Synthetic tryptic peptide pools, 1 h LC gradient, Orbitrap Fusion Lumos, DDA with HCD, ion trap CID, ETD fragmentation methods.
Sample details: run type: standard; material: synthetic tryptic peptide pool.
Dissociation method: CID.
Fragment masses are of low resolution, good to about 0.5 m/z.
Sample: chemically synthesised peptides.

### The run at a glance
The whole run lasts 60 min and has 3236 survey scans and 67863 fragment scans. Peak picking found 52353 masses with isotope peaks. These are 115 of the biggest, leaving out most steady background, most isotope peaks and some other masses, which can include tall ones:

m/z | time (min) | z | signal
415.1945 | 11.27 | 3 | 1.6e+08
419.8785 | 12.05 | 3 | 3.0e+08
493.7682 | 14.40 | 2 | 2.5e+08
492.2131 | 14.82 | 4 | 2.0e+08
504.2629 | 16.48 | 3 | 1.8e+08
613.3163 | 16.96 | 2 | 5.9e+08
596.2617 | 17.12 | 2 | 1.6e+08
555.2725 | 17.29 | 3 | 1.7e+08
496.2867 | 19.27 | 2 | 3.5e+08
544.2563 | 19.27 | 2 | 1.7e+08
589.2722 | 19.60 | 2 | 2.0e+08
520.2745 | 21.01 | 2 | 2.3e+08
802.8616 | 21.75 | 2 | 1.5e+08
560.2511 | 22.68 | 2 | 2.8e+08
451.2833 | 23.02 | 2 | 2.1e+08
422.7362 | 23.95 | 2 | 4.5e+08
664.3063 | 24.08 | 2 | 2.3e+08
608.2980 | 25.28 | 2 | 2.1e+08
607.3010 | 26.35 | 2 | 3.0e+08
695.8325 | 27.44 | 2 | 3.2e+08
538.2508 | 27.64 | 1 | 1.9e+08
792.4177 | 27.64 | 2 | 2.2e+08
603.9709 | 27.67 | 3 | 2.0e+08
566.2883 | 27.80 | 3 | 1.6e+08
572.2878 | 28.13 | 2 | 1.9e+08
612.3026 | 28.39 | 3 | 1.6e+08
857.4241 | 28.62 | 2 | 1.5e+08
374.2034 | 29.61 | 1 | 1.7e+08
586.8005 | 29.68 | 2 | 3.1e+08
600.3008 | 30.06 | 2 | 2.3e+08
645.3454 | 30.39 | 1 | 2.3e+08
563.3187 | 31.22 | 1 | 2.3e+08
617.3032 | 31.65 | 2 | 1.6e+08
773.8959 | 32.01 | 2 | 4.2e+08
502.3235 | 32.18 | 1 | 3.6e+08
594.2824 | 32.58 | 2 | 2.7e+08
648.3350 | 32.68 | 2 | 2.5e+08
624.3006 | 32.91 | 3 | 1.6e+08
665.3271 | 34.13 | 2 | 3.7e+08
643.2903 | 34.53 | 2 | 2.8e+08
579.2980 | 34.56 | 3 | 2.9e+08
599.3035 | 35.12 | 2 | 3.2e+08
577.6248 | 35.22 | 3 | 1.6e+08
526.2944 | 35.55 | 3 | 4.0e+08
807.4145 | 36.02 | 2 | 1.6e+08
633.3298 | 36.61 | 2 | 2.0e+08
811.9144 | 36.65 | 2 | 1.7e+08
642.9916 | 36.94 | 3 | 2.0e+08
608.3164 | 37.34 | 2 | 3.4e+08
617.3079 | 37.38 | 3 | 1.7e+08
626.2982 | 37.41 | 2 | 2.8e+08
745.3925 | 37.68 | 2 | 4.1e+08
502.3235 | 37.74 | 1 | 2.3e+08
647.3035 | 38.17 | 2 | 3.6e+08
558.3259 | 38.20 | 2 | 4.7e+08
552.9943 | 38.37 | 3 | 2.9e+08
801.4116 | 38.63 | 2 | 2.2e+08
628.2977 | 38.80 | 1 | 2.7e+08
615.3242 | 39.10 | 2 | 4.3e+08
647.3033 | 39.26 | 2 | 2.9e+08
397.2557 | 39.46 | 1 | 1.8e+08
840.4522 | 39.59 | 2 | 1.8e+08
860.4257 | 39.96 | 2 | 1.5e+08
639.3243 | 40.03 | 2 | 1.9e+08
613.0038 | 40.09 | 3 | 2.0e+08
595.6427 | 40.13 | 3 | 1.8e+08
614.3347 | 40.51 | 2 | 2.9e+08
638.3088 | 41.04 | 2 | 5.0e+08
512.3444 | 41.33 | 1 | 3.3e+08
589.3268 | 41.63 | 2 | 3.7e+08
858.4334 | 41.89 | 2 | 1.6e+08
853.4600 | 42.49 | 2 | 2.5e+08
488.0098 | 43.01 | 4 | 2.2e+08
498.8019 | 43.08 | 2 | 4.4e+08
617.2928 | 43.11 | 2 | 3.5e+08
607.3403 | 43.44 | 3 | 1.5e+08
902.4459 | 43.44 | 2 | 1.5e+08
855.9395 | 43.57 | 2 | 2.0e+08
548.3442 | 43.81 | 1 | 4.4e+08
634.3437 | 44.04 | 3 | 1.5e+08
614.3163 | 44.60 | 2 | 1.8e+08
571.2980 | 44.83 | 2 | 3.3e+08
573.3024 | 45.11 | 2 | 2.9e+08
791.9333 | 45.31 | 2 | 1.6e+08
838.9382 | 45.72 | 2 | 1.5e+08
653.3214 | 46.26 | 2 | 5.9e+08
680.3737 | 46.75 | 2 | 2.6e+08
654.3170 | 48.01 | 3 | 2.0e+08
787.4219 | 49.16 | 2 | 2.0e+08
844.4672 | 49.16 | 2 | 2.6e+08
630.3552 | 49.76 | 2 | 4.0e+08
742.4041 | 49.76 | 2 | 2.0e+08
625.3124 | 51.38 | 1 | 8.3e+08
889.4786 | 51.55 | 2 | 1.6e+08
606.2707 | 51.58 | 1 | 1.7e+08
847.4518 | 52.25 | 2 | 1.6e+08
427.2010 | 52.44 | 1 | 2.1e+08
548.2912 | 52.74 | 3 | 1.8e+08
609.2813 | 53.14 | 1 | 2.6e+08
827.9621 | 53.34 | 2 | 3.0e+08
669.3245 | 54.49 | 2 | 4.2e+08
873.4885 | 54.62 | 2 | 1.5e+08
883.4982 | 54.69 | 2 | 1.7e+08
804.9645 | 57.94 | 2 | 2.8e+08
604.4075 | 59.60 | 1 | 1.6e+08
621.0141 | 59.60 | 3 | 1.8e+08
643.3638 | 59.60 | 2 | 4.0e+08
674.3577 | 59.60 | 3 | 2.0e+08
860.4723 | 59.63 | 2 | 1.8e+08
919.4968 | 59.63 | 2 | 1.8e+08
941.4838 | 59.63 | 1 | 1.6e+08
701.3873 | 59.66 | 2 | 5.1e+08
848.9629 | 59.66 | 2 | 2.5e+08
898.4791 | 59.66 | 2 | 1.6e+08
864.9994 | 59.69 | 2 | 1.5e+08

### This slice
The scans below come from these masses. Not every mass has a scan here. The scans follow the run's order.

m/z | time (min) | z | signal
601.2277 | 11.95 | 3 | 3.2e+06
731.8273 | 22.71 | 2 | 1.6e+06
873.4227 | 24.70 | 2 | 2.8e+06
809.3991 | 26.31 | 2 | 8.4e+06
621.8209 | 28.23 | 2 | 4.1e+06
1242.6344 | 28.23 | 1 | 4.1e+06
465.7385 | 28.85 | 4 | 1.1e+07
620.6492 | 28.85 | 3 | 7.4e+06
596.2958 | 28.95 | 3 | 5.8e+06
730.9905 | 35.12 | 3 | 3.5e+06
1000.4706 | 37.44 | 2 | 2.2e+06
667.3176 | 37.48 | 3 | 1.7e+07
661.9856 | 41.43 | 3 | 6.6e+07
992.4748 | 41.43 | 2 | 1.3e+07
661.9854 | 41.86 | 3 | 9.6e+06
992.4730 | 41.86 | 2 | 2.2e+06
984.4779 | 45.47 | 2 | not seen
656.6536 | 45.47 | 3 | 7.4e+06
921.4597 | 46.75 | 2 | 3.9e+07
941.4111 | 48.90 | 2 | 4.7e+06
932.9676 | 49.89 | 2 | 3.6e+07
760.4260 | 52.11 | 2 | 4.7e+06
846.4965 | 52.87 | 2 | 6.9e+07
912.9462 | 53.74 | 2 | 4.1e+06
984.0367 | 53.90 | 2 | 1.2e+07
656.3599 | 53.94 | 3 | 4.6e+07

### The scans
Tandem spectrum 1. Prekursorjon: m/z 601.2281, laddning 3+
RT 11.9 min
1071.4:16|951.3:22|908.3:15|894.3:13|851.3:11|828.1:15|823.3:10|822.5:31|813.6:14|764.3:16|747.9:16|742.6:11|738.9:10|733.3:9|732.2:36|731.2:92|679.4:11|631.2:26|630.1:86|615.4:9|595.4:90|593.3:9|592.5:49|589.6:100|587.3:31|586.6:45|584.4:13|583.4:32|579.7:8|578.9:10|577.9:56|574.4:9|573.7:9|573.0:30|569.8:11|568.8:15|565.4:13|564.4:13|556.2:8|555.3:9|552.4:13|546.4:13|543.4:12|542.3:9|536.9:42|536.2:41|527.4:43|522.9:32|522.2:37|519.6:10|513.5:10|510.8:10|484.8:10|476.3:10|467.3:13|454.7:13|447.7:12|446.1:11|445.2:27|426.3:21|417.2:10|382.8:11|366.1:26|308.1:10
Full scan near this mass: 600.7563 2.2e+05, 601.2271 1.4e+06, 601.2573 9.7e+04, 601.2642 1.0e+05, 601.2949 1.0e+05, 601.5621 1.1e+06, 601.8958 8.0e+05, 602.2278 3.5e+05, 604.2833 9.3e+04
Peptide: ASC[Carbamidomethyl]RC[Carbamidomethyl]ESGYTGQHC[Carbamidomethyl]E (near certain, 99%)
Ions assigned: [(308.1, "y(2)"), (445.2, "y(3)"), (630.1, "y(5)"), (731.2, "y(6)"), (366.1, "y(6)++"), (894.3, "y(7)"), (447.7, "y(7)++"), (951.3, "y(8)"), (476.3, "y(8)++"), (519.6, "y(9)++"), (742.6, "y(12)++"), (822.5, "y(13)++"), (764.3, "b(6)"), (382.8, "b(6)++"), (851.3, "b(7)"), (426.3, "b(7)++"), (908.3, "b(8)"), (454.7, "b(8)++"), (1071.4, "b(9)"), (536.2, "b(9)++"), (586.6, "b(10)++"), (615.4, "b(11)++"), (679.4, "b(12)++"), (747.9, "b(13)++"), (828.1, "b(14)++"), (417.2, "b(7)-H2O++"), (527.4, "b(9)-H2O++"), (738.9, "b(13)-H2O++"), (577.9, "y(14)+++ or b(10)-H2O++"), (595.4, "precursor-H2O+++"), (446.1, "y(3) isotope"), (631.2, "y(5) isotope"), (732.2, "y(6) isotope")]

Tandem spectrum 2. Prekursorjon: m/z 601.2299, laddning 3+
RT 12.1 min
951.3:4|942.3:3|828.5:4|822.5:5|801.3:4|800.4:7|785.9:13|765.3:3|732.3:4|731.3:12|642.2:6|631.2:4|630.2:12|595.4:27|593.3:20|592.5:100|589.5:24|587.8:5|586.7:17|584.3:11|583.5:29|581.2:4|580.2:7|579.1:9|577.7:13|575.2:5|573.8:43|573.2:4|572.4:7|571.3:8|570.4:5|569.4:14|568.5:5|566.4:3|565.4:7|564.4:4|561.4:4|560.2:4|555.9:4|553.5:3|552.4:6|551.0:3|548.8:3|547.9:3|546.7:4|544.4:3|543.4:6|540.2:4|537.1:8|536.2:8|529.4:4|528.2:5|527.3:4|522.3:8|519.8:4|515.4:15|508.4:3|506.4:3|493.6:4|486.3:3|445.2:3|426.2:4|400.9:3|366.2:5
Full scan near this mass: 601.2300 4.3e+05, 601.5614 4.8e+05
Same precursor as scan 1 and at about the same time. Recurring here: scan 1's b(10)++, y(3), y(5), y(6) and y(8).
Peptide: ASC[Carbamidomethyl]RC[Carbamidomethyl]ESGYTGQHC[Carbamidomethyl]E (near certain, 99%)
Ions assigned: [(445.2, "y(3)"), (630.2, "y(5)"), (731.3, "y(6)"), (951.3, "y(8)"), (586.7, "b(10)++"), (577.7, "y(14)+++ or b(10)-H2O++"), (595.4, "precursor-H2O+++"), (631.2, "y(5) isotope"), (732.3, "y(6) isotope")]

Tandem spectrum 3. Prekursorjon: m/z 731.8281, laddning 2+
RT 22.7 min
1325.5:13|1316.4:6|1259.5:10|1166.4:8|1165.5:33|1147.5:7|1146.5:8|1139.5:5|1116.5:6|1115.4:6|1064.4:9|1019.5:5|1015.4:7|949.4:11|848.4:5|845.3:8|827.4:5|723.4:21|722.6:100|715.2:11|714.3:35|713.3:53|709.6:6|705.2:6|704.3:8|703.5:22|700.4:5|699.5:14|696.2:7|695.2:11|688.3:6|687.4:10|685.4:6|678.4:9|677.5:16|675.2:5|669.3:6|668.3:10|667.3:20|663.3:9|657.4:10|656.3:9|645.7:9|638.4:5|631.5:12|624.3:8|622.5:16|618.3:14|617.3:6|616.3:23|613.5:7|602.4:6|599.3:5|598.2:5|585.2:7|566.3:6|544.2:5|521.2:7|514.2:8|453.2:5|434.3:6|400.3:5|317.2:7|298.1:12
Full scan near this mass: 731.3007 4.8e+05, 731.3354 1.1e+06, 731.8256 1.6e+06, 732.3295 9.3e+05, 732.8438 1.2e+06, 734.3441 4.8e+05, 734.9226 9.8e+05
Peptide: HC[Carbamidomethyl]TDTDDTSLLGK (near certain, 99%)
Ions assigned: [(317.2, "y(3)"), (618.3, "y(6)"), (848.4, "y(8)"), (949.4, "y(9)"), (1064.4, "y(10)"), (1165.5, "y(11)"), (1325.5, "y(12)"), (663.3, "y(12)++"), (298.1, "b(2)"), (514.2, "b(4)"), (845.3, "b(7)"), (1146.5, "b(10)"), (1259.5, "b(11)"), (1316.4, "b(12)"), (1015.4, "b(9)-H2O"), (722.6, "precursor-H2O++"), (1166.4, "y(11) isotope")]

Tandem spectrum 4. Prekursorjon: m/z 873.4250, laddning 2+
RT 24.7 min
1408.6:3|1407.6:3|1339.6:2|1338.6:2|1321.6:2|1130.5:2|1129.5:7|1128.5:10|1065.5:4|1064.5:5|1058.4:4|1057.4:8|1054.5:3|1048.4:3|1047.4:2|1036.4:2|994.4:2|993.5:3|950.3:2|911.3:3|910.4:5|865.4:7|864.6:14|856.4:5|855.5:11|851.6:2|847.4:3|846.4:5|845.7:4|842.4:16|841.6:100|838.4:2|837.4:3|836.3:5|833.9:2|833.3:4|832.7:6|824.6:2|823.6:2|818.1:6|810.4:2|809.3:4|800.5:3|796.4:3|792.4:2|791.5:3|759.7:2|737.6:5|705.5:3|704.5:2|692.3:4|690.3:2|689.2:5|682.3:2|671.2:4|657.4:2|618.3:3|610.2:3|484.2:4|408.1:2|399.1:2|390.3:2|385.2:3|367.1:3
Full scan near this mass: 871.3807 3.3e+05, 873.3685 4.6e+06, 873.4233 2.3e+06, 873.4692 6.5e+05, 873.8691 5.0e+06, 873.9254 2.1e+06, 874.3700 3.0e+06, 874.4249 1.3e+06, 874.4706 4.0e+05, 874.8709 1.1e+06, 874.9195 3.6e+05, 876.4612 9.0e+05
Peptide: EKAQLQEQVGQVTC[Carbamidomethyl]Q (likely, 65%) or PEDLYAFSYNPKSSK (long shot, 10%)
More than one sequence is compatible with the scan.
Ions assigned (best match): [(408.1, "y(3)"), (692.3, "y(6)"), (1048.4, "y(9)"), (1054.5, "b(9)"), (1338.6, "b(12)"), (618.3, "y(5)-NH3"), (1036.4, "b(9)-H2O"), (1321.6, "b(12)-NH3"), (864.6, "precursor-H2O++"), (1339.6, "b(12) isotope")]

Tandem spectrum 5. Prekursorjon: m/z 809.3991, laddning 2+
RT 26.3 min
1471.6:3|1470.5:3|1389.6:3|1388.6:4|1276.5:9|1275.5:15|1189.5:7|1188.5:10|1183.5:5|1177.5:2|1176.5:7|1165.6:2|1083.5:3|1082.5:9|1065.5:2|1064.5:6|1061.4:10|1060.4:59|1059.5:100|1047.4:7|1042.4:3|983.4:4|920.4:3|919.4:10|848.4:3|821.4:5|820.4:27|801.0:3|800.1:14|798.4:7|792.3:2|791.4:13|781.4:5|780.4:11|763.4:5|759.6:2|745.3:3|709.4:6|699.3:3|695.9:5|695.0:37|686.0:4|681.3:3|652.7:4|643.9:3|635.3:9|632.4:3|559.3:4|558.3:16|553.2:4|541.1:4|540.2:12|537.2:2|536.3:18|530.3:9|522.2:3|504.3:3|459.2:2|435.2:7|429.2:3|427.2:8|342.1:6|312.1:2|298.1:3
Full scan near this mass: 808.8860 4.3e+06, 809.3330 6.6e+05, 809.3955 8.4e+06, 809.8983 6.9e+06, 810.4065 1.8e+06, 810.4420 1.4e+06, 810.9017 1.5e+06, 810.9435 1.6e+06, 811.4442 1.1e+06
Peptide: AQ[Deamidated]LQEQVGQVTC[Carbamidomethyl]QK (very likely, 90%) or AQLQ[Deamidated]EQVGQVTC[Carbamidomethyl]QK (long shot, 5%)
Positional isomers that this scan does not fully resolve.
Ions assigned (best match): [(435.2, "y(3)"), (536.3, "y(4)"), (635.3, "y(5)"), (763.4, "y(6)"), (820.4, "y(7)"), (919.4, "y(8)"), (1047.4, "y(9)"), (1176.5, "y(10)"), (709.4, "y(12)++"), (699.3, "b(6)"), (798.4, "b(7)"), (983.4, "b(9)"), (1082.5, "b(10)"), (1183.5, "b(11)"), (1471.6, "b(13)"), (745.3, "y(6)-H2O"), (553.2, "b(5)-H2O"), (681.3, "b(6)-H2O"), (780.4, "b(7)-H2O"), (1064.5, "b(10)-H2O"), (1165.6, "b(11)-H2O"), (800.1, "precursor-H2O++"), (537.2, "y(4) isotope"), (821.4, "y(7) isotope"), (920.4, "y(8) isotope"), (1083.5, "b(10) isotope"), (1177.5, "y(10) isotope")]

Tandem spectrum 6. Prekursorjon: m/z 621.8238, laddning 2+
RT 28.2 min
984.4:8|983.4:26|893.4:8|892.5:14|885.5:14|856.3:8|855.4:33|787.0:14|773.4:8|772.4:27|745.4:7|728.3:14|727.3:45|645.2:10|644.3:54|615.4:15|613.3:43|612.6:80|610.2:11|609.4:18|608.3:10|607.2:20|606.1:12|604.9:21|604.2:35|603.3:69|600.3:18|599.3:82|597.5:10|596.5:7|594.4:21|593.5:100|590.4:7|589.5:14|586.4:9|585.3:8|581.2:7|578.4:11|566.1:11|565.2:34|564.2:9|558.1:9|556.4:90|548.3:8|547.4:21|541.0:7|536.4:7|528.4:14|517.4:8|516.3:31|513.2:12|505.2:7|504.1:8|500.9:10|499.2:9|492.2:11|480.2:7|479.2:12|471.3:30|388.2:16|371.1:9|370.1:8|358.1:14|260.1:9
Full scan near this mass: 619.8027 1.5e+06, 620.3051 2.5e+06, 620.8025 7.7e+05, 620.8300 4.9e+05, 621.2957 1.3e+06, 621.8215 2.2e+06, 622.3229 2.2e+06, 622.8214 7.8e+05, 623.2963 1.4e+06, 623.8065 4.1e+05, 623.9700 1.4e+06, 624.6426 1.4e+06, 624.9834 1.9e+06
Peptide: VEELQQQQQL (very likely, 90%)
Ions assigned: [(260.1, "y(2)"), (388.2, "y(3)"), (516.3, "y(4)"), (644.3, "y(5)"), (772.4, "y(6)"), (885.5, "y(7)"), (358.1, "b(3)"), (471.3, "b(4)"), (599.3, "b(5)"), (727.3, "b(6)"), (855.4, "b(7)"), (983.4, "b(8)"), (370.1, "y(3)-H2O"), (371.1, "y(3)-NH3"), (499.2, "y(4)-NH3"), (581.2, "b(5)-H2O"), (612.6, "precursor-H2O++"), (517.4, "y(4) isotope"), (600.3, "b(5) isotope"), (645.2, "y(5) isotope"), (728.3, "b(6) isotope"), (773.4, "y(6) isotope"), (856.3, "b(7) isotope"), (984.4, "b(8) isotope")]

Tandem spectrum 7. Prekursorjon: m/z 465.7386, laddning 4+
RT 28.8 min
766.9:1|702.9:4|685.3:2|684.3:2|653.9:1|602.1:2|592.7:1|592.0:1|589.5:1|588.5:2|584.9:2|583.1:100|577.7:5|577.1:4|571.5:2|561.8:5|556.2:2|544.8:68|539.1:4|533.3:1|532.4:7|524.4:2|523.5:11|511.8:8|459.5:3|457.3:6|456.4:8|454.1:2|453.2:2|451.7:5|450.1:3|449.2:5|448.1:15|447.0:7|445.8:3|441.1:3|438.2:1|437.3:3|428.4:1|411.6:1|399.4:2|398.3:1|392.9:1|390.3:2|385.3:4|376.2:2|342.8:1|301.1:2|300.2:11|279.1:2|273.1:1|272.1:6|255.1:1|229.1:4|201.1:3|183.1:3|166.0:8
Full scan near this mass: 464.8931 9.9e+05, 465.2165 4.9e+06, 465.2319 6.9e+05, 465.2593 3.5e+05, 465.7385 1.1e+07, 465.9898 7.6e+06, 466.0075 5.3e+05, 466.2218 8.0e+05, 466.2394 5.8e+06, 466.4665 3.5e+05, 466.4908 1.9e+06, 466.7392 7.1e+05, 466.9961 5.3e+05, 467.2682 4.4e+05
Peptide: IDVKNNLQIHEDFM[Oxidation]K (near certain, 99%)
Ions assigned: [(441.1, "y(3)"), (532.4, "y(8)++"), (702.9, "y(11)++"), (544.8, "y(13)+++"), (583.1, "y(14)+++"), (229.1, "b(2)"), (456.4, "b(4)"), (201.1, "a(2)"), (300.2, "a(3)")]

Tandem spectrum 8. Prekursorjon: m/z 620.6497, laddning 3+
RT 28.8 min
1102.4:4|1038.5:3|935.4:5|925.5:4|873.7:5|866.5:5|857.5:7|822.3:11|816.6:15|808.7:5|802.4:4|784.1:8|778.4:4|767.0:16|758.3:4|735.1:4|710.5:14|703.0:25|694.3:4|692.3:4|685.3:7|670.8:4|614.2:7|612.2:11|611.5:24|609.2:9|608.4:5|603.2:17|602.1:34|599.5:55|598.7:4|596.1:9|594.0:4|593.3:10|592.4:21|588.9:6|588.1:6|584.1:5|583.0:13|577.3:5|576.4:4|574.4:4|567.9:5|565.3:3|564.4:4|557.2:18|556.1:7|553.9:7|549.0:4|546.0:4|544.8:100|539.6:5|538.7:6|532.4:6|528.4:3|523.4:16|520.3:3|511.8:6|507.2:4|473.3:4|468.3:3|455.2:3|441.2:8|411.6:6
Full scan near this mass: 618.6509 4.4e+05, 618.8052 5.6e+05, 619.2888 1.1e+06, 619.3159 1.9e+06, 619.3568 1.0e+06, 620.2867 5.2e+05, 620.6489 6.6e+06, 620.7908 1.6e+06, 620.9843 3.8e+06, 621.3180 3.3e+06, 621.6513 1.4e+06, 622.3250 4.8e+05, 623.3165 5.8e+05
The same neutral mass as scan 7, at another charge and at about the same time. Recurring here: that scan's y(3), y(11)++, y(13)+++ and y(14)+++.
Peptide: IDVKNNLQIHEDFM[Oxidation]K (near certain, 99%)
Ions assigned: [(441.2, "y(3)"), (556.1, "y(4)"), (685.3, "y(5)"), (822.3, "y(6)"), (935.4, "y(7)"), (703.0, "y(11)++"), (767.0, "y(12)++"), (816.6, "y(13)++"), (544.8, "y(13)+++"), (583.0, "y(14)+++"), (925.5, "b(8)"), (1038.5, "b(9)"), (710.5, "b(12)++"), (523.4, "y(8)-H2O++ or b(13)+++")]

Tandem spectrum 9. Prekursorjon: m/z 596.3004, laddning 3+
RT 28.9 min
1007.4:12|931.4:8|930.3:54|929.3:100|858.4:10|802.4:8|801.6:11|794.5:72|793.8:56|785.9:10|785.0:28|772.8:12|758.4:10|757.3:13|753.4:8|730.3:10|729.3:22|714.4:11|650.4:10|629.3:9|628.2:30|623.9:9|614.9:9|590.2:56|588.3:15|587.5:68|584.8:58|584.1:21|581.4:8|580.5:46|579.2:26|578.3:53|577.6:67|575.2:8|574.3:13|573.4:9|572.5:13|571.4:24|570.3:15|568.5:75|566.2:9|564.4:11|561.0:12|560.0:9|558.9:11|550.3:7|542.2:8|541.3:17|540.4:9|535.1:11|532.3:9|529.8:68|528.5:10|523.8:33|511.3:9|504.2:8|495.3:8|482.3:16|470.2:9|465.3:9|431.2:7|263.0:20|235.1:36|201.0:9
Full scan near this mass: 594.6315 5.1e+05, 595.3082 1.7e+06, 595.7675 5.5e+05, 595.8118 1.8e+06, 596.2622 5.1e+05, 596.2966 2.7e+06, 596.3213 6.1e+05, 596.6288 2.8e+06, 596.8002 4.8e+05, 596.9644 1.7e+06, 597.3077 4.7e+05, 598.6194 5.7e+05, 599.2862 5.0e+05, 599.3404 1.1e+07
Peptide: AEPRLFSQETSANISH (very likely, 90%)
Ions assigned: [(470.2, "y(4)"), (541.3, "y(5)"), (628.2, "y(6)"), (729.3, "y(7)"), (793.8, "y(14)++"), (201.0, "b(2)"), (714.4, "b(6)"), (801.6, "b(7)"), (929.3, "b(8)"), (465.3, "b(8)++"), (580.5, "b(10)++"), (623.9, "b(11)++"), (772.8, "b(14)++"), (550.3, "b(5)-NH3"), (571.4, "b(10)-H2O++"), (614.9, "b(11)-H2O++"), (650.4, "b(12)-H2O++"), (529.8, "b(9)++ or y(14)+++"), (858.4, "y(8) or y(15)++"), (590.2, "precursor-H2O+++"), (629.3, "y(6) isotope"), (730.3, "y(7) isotope"), (930.3, "b(8) isotope")]

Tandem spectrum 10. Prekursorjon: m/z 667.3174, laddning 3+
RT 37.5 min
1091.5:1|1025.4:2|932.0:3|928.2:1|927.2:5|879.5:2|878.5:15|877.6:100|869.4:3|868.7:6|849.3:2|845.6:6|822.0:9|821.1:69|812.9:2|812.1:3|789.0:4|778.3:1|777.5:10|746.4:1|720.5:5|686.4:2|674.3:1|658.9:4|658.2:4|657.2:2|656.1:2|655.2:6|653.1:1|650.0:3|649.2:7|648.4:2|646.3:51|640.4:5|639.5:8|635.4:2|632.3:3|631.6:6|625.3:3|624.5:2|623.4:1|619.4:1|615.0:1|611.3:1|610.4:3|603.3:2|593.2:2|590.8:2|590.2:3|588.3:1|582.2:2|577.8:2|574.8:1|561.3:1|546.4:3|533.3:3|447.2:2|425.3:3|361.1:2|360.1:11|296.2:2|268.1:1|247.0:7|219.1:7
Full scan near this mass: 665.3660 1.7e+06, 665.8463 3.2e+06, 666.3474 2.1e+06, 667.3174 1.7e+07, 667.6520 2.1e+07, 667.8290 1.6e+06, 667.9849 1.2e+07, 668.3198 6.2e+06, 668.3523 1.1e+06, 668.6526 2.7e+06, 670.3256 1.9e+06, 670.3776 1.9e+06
Peptide: M[Oxidation]VISNIFNTDYHM[Oxidation]NLR (near certain, 98%)
Ions assigned: [(686.4, "y(5)"), (425.3, "y(6)++"), (590.2, "y(9)++"), (720.5, "y(11)++"), (777.5, "y(12)++"), (821.1, "y(13)++"), (877.6, "y(14)++"), (927.2, "y(15)++"), (247.0, "b(2)"), (360.1, "b(3)"), (447.2, "b(4)"), (657.2, "b(6)-NH3"), (219.1, "a(2)"), (646.3, "a(6)"), (361.1, "b(3) isotope")]

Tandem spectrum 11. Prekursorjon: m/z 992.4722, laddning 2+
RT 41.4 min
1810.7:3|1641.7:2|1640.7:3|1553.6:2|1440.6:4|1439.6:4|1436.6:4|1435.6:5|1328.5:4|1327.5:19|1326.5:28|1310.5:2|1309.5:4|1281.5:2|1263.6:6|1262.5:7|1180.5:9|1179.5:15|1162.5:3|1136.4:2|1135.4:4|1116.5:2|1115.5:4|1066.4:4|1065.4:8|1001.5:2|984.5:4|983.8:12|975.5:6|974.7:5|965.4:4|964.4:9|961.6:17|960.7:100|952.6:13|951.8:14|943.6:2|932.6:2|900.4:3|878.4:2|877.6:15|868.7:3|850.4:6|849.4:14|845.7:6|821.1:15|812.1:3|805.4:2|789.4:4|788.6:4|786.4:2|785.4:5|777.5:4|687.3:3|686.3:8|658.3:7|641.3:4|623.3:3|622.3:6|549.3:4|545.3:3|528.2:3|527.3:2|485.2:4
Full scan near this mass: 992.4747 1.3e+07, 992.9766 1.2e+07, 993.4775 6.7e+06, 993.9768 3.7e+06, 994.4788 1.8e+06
Relative to scan 10, this peptide measures about 16.00 Da lighter. The peaks in common include scan 10's y(5), y(13)++ and y(14)++.
Peptide: MVISNIFNTDYHM[Oxidation]NLR (near certain, 99%)
Ions assigned: [(549.3, "y(4)"), (686.3, "y(5)"), (849.4, "y(6)"), (964.4, "y(7)"), (1065.4, "y(8)"), (1179.5, "y(9)"), (1326.5, "y(10)"), (1439.6, "y(11)"), (1553.6, "y(12)"), (1640.7, "y(13)"), (821.1, "y(13)++"), (877.6, "y(14)++"), (545.3, "b(5)"), (658.3, "b(6)"), (805.4, "b(7)"), (1135.4, "b(10)"), (1435.6, "b(12)"), (1162.5, "y(9)-NH3"), (1309.5, "y(10)-NH3"), (527.3, "b(5)-H2O"), (528.2, "b(5)-NH3"), (641.3, "b(6)-NH3"), (1281.5, "b(11)-NH3"), (983.8, "precursor-H2O++"), (687.3, "y(5) isotope"), (850.4, "y(6) isotope"), (965.4, "y(7) isotope"), (1066.4, "y(8) isotope"), (1136.4, "b(10) isotope"), (1180.5, "y(9) isotope"), (1310.5, "y(10)-NH3 isotope"), (1327.5, "y(10) isotope"), (1436.6, "b(12) isotope"), (1440.6, "y(11) isotope"), (1641.7, "y(13) isotope")]

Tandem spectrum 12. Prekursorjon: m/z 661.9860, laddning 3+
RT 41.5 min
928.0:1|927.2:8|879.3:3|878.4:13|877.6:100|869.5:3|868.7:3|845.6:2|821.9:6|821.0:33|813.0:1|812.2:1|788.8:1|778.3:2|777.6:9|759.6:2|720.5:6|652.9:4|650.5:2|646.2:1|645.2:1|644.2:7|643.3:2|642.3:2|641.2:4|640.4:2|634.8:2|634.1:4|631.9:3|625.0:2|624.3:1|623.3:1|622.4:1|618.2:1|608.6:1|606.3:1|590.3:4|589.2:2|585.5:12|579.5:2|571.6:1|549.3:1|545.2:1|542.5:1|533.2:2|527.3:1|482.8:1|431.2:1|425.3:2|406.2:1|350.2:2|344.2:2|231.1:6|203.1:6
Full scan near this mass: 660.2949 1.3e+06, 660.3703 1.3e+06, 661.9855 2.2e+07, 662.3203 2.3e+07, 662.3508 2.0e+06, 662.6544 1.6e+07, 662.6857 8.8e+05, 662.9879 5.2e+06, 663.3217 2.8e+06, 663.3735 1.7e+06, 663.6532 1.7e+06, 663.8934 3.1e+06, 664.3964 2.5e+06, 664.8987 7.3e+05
Relative to scan 10, the neutral mass is about 15.99 Da lighter. Shared peaks include that scan's y(6)++, y(9)++, y(11)++, y(12)++, y(13)++, y(14)++ and y(15)++. Shifted by that mass: scan 10's b(2) to 231.1, b(3) to 344.2.
Peptide: MVISNIFNTDYHM[Oxidation]NLR (near certain, 99%)
Ions assigned: [(425.3, "y(6)++"), (590.3, "y(9)++"), (720.5, "y(11)++"), (777.6, "y(12)++"), (821.0, "y(13)++"), (877.6, "y(14)++"), (585.5, "y(14)+++"), (927.2, "y(15)++"), (231.1, "b(2)"), (344.2, "b(3)"), (203.1, "a(2)")]

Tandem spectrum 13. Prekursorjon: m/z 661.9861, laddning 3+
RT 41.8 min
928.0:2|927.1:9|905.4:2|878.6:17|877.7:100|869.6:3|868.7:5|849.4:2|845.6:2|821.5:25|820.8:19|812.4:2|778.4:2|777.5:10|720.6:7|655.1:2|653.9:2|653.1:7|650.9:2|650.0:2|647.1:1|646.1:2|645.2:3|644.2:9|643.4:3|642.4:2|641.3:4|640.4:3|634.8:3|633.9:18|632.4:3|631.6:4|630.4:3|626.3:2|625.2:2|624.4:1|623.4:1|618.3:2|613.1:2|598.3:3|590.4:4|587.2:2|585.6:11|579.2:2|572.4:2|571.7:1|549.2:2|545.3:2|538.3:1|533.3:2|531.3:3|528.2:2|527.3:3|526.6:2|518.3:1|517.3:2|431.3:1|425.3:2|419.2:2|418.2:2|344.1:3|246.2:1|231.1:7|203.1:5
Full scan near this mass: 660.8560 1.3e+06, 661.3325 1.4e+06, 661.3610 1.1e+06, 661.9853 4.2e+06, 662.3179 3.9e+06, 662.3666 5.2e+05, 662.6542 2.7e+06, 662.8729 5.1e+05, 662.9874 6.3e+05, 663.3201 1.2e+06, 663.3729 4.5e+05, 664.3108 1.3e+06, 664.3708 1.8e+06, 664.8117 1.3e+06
Same precursor as scan 12 and at about the same time. The peaks in common include that scan's y(6)++, y(9)++, y(11)++, y(12)++, y(13)++, y(14)++, y(14)+++ and y(15)++.
Peptide: MVISNIFNTDYHM[Oxidation]NLR (near certain, 99%)
Ions assigned: [(425.3, "y(6)++"), (533.3, "y(8)++"), (590.4, "y(9)++"), (720.6, "y(11)++"), (777.5, "y(12)++"), (820.8, "y(13)++"), (877.7, "y(14)++"), (585.6, "y(14)+++"), (927.1, "y(15)++"), (231.1, "b(2)"), (344.1, "b(3)"), (531.3, "y(4)-H2O"), (527.3, "b(5)-H2O"), (640.4, "b(6)-H2O"), (203.1, "a(2)")]

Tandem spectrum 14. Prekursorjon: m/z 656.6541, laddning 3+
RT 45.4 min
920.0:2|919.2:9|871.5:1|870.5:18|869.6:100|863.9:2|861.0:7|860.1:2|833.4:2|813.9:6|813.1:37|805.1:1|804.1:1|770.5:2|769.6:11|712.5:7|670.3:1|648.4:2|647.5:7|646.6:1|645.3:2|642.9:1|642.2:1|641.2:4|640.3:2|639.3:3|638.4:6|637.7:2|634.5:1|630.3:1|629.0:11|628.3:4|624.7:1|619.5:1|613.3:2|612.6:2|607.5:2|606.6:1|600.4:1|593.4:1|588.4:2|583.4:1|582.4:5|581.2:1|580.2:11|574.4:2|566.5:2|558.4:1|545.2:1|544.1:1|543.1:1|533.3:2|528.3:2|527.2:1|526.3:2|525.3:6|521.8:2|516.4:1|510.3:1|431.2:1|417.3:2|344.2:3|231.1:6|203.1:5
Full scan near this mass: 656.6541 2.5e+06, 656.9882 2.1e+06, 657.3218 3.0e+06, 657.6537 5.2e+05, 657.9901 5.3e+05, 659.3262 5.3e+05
Compared with scan 12, the neutral mass is about 16.00 Da lighter. The peaks in common include scan 12's b(2) and b(3). Moved by the same mass, divided by the ion's charge: that scan's y(6)++ to 417.3, y(9)++ to 582.4, y(11)++ to 712.5, y(12)++ to 769.6, y(13)++ to 813.1.
Peptide: MVISNIFNTDYHMNLR (near certain, 99%)
Ions assigned: [(417.3, "y(6)++"), (525.3, "y(8)++"), (582.4, "y(9)++"), (712.5, "y(11)++"), (769.6, "y(12)++"), (813.1, "y(13)++"), (869.6, "y(14)++"), (580.2, "y(14)+++"), (919.2, "y(15)++"), (231.1, "b(2)"), (344.2, "b(3)"), (203.1, "a(2)")]

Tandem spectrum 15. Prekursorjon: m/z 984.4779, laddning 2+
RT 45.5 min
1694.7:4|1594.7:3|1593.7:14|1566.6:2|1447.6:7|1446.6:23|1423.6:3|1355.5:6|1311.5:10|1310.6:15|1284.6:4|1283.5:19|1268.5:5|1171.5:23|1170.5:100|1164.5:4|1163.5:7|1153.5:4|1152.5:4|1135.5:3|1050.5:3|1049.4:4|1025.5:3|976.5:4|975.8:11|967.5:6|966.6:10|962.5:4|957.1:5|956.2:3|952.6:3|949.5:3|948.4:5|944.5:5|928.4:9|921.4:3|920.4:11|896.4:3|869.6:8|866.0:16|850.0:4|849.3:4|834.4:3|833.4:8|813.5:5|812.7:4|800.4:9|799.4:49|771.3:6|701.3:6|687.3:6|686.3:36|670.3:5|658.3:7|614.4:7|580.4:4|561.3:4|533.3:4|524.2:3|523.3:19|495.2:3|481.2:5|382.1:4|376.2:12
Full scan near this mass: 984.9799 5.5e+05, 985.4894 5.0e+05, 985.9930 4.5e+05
Compared with scan 11, this peptide measures about 15.99 Da lighter. Recurring here: that scan's b(6) and b(10). Shifted by that mass: that scan's y(4) to 533.3, y(5) to 670.3, y(6) to 833.4, y(7) to 948.4, y(8) to 1049.4.
Peptide: MVISNIFNTDYHMNLR (very likely, 90%)
Ions assigned: [(533.3, "y(4)"), (670.3, "y(5)"), (833.4, "y(6)"), (948.4, "y(7)"), (1049.4, "y(8)"), (1163.5, "y(9)"), (1310.6, "y(10)"), (1423.6, "y(11)"), (869.6, "y(14)++"), (658.3, "b(6)"), (1135.5, "b(10)"), (1566.6, "b(13)"), (975.8, "precursor-H2O++"), (834.4, "y(6) isotope"), (949.5, "y(7) isotope"), (1050.5, "y(8) isotope"), (1164.5, "y(9) isotope"), (1311.5, "y(10) isotope")]

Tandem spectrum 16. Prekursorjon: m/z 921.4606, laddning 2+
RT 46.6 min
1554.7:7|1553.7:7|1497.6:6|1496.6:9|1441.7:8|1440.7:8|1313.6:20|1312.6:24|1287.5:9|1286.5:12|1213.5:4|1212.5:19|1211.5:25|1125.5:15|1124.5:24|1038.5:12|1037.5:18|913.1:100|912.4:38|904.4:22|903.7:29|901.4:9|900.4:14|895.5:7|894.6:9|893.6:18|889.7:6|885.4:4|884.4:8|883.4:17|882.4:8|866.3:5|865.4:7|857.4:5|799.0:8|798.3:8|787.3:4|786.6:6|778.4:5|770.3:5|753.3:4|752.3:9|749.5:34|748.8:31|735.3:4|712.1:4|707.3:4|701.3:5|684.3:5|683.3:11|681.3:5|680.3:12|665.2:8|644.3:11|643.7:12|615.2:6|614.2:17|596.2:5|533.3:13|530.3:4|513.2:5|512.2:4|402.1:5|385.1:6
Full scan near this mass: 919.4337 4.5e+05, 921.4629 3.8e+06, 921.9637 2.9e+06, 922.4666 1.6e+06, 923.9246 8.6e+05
Peptide: QC[Carbamidomethyl]LQTSSLPFFSVEAK (near certain, 99%)
Ions assigned: [(533.3, "y(5)"), (680.3, "y(6)"), (1037.5, "y(9)"), (1124.5, "y(10)"), (1211.5, "y(11)"), (1312.6, "y(12)"), (1440.7, "y(13)"), (1553.7, "y(14)"), (857.4, "y(15)++"), (402.1, "b(3)"), (530.3, "b(4)"), (385.1, "b(3)-NH3"), (512.2, "b(4)-H2O"), (513.2, "b(4)-NH3"), (614.2, "b(5)-NH3"), (701.3, "b(6)-NH3"), (787.3, "b(7)-H2O"), (900.4, "b(8)-H2O"), (912.4, "precursor-H2O++"), (615.2, "b(5)-NH3 isotope"), (681.3, "y(6) isotope"), (901.4, "b(8)-H2O isotope"), (1038.5, "y(9) isotope"), (1125.5, "y(10) isotope"), (1212.5, "y(11) isotope"), (1313.6, "y(12) isotope"), (1441.7, "y(13) isotope"), (1554.7, "y(14) isotope")]

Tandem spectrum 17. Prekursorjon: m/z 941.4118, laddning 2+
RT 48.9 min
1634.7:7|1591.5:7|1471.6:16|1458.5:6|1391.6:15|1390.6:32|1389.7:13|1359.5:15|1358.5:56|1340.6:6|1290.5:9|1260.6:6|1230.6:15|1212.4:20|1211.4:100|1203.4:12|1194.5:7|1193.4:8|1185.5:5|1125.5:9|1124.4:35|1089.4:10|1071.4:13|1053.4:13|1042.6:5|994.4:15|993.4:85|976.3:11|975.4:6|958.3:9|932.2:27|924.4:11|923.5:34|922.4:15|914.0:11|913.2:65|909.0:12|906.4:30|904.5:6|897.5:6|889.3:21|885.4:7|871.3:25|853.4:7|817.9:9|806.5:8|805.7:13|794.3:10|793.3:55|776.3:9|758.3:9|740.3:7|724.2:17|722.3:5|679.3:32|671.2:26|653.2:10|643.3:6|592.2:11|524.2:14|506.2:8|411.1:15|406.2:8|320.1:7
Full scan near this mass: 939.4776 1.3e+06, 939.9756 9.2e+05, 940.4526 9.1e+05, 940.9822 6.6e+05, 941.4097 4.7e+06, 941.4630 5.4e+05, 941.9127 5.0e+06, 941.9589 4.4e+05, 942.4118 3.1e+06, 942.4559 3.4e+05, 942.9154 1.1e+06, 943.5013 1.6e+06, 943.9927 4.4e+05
Peptide: SC[Carbamidomethyl]YLFSMSLNSWDGSK (near certain, 99%)
Ions assigned: [(406.2, "y(4)"), (592.2, "y(5)"), (679.3, "y(6)"), (793.3, "y(7)"), (906.4, "y(8)"), (993.4, "y(9)"), (1124.4, "y(10)"), (1211.4, "y(11)"), (1358.5, "y(12)"), (1471.6, "y(13)"), (1634.7, "y(14)"), (817.9, "y(14)++"), (411.1, "b(3)"), (524.2, "b(4)"), (671.2, "b(5)"), (758.3, "b(6)"), (889.3, "b(7)"), (976.3, "b(8)"), (1089.4, "b(9)"), (1203.4, "b(10)"), (1290.5, "b(11)"), (1591.5, "b(13)"), (776.3, "y(7)-NH3"), (975.4, "y(9)-H2O"), (1193.4, "y(11)-H2O"), (1340.6, "y(12)-H2O"), (506.2, "b(4)-H2O"), (653.2, "b(5)-H2O"), (740.3, "b(6)-H2O"), (871.3, "b(7)-H2O"), (958.3, "b(8)-H2O"), (1071.4, "b(9)-H2O"), (1185.5, "b(10)-H2O"), (1458.5, "b(12)-H2O"), (643.3, "a(5)"), (932.2, "precursor-H2O++"), (794.3, "y(7) isotope"), (994.4, "y(9) isotope"), (1125.5, "y(10) isotope"), (1212.4, "y(11) isotope"), (1359.5, "y(12) isotope")]

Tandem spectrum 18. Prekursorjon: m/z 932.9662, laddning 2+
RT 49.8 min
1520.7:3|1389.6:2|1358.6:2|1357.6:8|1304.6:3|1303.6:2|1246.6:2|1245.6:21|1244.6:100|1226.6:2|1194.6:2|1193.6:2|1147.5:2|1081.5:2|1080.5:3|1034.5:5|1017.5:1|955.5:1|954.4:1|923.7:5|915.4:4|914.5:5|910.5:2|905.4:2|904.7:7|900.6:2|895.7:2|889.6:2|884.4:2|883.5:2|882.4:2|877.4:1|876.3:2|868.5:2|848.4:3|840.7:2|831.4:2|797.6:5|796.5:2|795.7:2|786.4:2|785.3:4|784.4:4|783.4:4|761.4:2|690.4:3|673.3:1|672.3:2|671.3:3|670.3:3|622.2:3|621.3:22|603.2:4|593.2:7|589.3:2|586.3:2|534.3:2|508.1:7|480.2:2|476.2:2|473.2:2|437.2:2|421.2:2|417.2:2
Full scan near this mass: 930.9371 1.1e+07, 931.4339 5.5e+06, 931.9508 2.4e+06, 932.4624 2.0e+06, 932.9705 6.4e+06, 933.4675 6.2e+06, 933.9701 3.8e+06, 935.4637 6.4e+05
Peptide: SPC[Carbamidomethyl]YIPIVSSATLWDR (near certain, 99%)
Ions assigned: [(476.2, "y(3)"), (589.3, "y(4)"), (761.4, "y(6)"), (848.4, "y(7)"), (1034.5, "y(9)"), (1244.6, "y(11)"), (1357.6, "y(12)"), (1520.7, "y(13)"), (889.6, "y(15)++"), (508.1, "b(4)"), (621.3, "b(5)"), (1389.6, "b(13)"), (603.2, "b(5)-H2O"), (480.2, "a(4)"), (593.2, "a(5)"), (622.2, "b(5) isotope"), (1245.6, "y(11) isotope"), (1358.6, "y(12) isotope")]

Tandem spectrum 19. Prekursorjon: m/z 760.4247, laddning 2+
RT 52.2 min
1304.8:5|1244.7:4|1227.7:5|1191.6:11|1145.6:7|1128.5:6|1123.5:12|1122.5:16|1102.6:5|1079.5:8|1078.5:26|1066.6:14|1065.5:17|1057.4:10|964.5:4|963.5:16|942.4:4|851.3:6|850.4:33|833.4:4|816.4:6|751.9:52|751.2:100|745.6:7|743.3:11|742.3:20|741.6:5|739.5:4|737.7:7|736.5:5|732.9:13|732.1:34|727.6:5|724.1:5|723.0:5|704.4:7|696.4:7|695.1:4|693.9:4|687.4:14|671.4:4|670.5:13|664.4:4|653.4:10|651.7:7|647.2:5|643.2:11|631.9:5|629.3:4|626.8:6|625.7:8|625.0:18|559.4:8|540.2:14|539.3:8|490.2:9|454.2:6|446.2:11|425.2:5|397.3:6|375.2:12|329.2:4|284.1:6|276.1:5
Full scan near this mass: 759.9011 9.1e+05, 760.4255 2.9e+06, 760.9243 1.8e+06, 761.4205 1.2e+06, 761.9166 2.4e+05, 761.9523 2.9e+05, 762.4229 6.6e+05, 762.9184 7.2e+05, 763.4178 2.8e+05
Peptide: QSLLDLYQLAVEK (near certain, 99%)
Ions assigned: [(276.1, "y(2)"), (375.2, "y(3)"), (446.2, "y(4)"), (559.4, "y(5)"), (687.4, "y(6)"), (850.4, "y(7)"), (963.5, "y(8)"), (1078.5, "y(9)"), (1191.6, "y(10)"), (1304.8, "y(11)"), (696.4, "y(12)++"), (329.2, "b(3)"), (670.5, "b(6)"), (1145.6, "b(10)"), (1244.7, "b(11)"), (425.2, "b(4)-NH3"), (539.3, "b(5)-H2O"), (540.2, "b(5)-NH3"), (816.4, "b(7)-NH3"), (1057.4, "b(9)-NH3"), (1128.5, "b(10)-NH3"), (1227.7, "b(11)-NH3"), (653.4, "b(6)-NH3 or y(11)++"), (751.2, "precursor-H2O++"), (671.4, "b(6) isotope"), (851.3, "y(7) isotope"), (964.5, "y(8) isotope"), (1079.5, "y(9) isotope")]

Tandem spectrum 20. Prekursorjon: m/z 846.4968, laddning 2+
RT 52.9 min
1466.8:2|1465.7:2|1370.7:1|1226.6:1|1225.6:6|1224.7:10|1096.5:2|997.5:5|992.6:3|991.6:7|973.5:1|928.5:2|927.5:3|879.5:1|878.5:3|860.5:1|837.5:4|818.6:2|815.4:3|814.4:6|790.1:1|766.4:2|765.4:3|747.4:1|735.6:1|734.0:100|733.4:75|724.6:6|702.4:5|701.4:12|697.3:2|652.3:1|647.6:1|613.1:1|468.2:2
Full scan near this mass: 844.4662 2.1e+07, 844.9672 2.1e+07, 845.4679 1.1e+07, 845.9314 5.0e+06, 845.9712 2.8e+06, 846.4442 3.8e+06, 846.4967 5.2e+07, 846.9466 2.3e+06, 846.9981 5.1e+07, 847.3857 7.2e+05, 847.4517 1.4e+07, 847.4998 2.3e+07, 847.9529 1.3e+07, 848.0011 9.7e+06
Peptide: LLPGSPSLLLPAATWR (very likely, 90%)
Ions assigned: [(701.4, "y(6)"), (814.4, "y(7)"), (927.5, "y(8)"), (1224.7, "y(11)"), (733.4, "y(14)++"), (468.2, "b(5)"), (765.4, "b(8)"), (878.5, "b(9)"), (991.6, "b(10)"), (724.6, "y(14)-H2O++"), (747.4, "b(8)-H2O"), (860.5, "b(9)-H2O"), (837.5, "precursor-H2O++"), (702.4, "y(6) isotope"), (766.4, "b(8) isotope"), (815.4, "y(7) isotope"), (879.5, "b(9) isotope"), (928.5, "y(8) isotope"), (992.6, "b(10) isotope"), (1225.6, "y(11) isotope")]

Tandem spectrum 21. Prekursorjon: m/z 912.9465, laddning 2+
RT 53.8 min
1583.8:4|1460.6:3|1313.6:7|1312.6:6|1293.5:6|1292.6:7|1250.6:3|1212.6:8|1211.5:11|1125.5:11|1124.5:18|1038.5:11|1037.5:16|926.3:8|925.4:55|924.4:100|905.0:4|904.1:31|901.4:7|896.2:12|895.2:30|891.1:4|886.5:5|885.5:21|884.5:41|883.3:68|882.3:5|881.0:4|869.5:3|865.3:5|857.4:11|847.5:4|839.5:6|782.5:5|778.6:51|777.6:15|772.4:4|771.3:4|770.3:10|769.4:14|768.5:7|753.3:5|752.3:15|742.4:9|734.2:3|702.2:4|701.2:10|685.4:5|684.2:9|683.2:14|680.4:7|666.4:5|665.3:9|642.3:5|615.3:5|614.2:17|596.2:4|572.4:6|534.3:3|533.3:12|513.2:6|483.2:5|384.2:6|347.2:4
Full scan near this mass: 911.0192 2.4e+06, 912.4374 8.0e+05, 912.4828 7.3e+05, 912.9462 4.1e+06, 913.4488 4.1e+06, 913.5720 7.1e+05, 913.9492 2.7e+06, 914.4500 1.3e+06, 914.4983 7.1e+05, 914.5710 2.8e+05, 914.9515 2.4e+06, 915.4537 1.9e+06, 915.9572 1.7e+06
Compared with scan 16, this peptide measures about 17.03 Da lighter. The peaks in common include that scan's y(5), y(6), y(9), y(10), y(11), y(12) and y(15)++. Moved by the same mass: scan 16's b(4) to 513.2.
Peptide: [Gln->pyro-Glu]-QC[Carbamidomethyl]LQTSSLPFFSVEAK (near certain, 99%)
Ions assigned: [(347.2, "y(3)"), (533.3, "y(5)"), (680.4, "y(6)"), (924.4, "y(8)"), (1037.5, "y(9)"), (1124.5, "y(10)"), (1211.5, "y(11)"), (1312.6, "y(12)"), (777.6, "y(14)++"), (857.4, "y(15)++"), (513.2, "b(4)"), (614.2, "b(5)"), (701.2, "b(6)"), (901.4, "b(8)"), (1292.6, "b(11)"), (596.2, "b(5)-H2O"), (683.2, "b(6)-H2O"), (883.3, "b(8)-H2O"), (1460.6, "b(13)-H2O"), (904.1, "precursor-H2O++"), (534.3, "y(5) isotope"), (615.3, "b(5) isotope"), (702.2, "b(6) isotope"), (884.5, "b(8)-H2O isotope"), (925.4, "y(8) isotope"), (1038.5, "y(9) isotope"), (1125.5, "y(10) isotope"), (1212.6, "y(11) isotope"), (1293.5, "b(11) isotope")]

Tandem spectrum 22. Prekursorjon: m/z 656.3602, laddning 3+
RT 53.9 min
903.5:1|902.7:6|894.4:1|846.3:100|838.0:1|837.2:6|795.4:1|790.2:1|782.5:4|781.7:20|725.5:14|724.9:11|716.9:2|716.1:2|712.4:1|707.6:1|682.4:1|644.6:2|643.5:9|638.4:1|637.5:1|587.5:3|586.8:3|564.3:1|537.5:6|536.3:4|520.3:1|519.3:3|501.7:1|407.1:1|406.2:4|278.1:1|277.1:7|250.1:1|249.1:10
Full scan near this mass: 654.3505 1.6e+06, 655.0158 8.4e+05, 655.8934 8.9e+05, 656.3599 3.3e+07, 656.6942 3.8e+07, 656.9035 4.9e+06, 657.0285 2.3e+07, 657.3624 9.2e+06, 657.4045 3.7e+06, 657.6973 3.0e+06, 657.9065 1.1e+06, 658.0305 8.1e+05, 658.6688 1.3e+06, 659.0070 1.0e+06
Peptide: YLELYIVADHTLFLTR (near certain, 99%)
Ions assigned: [(536.3, "y(4)"), (537.5, "y(9)++"), (586.8, "y(10)++"), (643.5, "y(11)++"), (724.9, "y(12)++"), (781.7, "y(13)++"), (902.7, "y(15)++"), (277.1, "b(2)"), (406.2, "b(3)"), (249.1, "a(2)"), (846.3, "b(14)++ or y(14)++"), (407.1, "b(3) isotope")]

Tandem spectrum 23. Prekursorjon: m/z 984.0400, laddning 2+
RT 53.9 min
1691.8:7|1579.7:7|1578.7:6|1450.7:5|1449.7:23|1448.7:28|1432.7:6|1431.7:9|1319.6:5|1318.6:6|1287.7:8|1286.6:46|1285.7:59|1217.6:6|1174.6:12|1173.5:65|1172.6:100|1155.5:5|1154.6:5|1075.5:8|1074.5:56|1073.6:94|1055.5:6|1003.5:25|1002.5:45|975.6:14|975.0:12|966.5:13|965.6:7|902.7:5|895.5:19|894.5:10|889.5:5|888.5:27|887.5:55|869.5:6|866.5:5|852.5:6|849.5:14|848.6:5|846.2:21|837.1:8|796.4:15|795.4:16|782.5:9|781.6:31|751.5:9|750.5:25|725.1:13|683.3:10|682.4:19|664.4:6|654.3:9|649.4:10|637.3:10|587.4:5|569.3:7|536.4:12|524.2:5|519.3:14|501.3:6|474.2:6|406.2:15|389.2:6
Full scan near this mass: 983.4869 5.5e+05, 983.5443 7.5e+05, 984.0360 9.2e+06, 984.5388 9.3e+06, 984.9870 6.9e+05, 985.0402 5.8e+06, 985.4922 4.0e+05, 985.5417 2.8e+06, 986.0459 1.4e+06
The same neutral mass as scan 22, at another charge and at about the same time. Shared peaks include scan 22's b(3), y(4), y(12)++, y(13)++ and y(15)++.
Peptide: YLELYIVADHTLFLTR (near certain, 99%)
Ions assigned: [(389.2, "y(3)"), (536.4, "y(4)"), (649.4, "y(5)"), (750.5, "y(6)"), (887.5, "y(7)"), (1002.5, "y(8)"), (1073.6, "y(9)"), (1172.6, "y(10)"), (1285.7, "y(11)"), (1448.7, "y(12)"), (725.1, "y(12)++"), (781.6, "y(13)++"), (846.2, "y(14)++"), (902.7, "y(15)++"), (406.2, "b(3)"), (519.3, "b(4)"), (682.4, "b(5)"), (795.4, "b(6)"), (894.5, "b(7)"), (965.6, "b(8)"), (1217.6, "b(10)"), (1318.6, "b(11)"), (1431.7, "b(12)"), (1578.7, "b(13)"), (1691.8, "b(14)"), (869.5, "y(7)-H2O"), (1055.5, "y(9)-H2O"), (1154.6, "y(10)-H2O"), (1155.5, "y(10)-NH3"), (837.1, "y(14)-H2O++"), (501.3, "b(4)-H2O"), (664.4, "b(5)-H2O"), (654.3, "a(5)"), (866.5, "a(7)"), (975.0, "precursor-H2O++"), (683.3, "b(5) isotope"), (751.5, "y(6) isotope"), (888.5, "y(7) isotope"), (1003.5, "y(8) isotope"), (1074.5, "y(9) isotope"), (1173.5, "y(10) isotope"), (1286.6, "y(11) isotope"), (1319.6, "b(11) isotope"), (1432.7, "b(12) isotope"), (1449.7, "y(12) isotope"), (1579.7, "b(13) isotope")]

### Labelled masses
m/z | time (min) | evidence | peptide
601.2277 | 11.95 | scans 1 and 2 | ASC[Carbamidomethyl]RC[Carbamidomethyl]ESGYTGQHC[Carbamidomethyl]E
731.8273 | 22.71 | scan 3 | HC[Carbamidomethyl]TDTDDTSLLGK
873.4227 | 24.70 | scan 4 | EKAQLQEQVGQVTC[Carbamidomethyl]Q (uncertain)
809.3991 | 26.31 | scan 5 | AQ[Deamidated]LQEQVGQVTC[Carbamidomethyl]QK (site uncertain)
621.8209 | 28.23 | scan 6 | VEELQQQQQL
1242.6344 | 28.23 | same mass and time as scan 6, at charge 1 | VEELQQQQQL
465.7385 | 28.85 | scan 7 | IDVKNNLQIHEDFM[Oxidation]K
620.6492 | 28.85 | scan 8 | IDVKNNLQIHEDFM[Oxidation]K
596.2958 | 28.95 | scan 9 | AEPRLFSQETSANISH
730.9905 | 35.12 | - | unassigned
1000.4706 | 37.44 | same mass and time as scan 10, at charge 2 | M[Oxidation]VISNIFNTDYHM[Oxidation]NLR
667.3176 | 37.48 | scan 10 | M[Oxidation]VISNIFNTDYHM[Oxidation]NLR
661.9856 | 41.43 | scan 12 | MVISNIFNTDYHM[Oxidation]NLR
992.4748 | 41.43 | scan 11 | MVISNIFNTDYHM[Oxidation]NLR
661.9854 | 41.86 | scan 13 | MVISNIFNTDYHM[Oxidation]NLR
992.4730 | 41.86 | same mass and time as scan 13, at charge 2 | MVISNIFNTDYHM[Oxidation]NLR
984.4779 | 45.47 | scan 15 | MVISNIFNTDYHMNLR
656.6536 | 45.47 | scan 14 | MVISNIFNTDYHMNLR
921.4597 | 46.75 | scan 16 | QC[Carbamidomethyl]LQTSSLPFFSVEAK
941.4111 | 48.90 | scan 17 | SC[Carbamidomethyl]YLFSMSLNSWDGSK
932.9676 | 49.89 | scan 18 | SPC[Carbamidomethyl]YIPIVSSATLWDR
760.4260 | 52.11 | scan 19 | QSLLDLYQLAVEK
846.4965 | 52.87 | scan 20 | LLPGSPSLLLPAATWR
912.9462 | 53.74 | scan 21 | [Gln->pyro-Glu]-QC[Carbamidomethyl]LQTSSLPFFSVEAK
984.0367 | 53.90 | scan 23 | YLELYIVADHTLFLTR
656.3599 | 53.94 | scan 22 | YLELYIVADHTLFLTR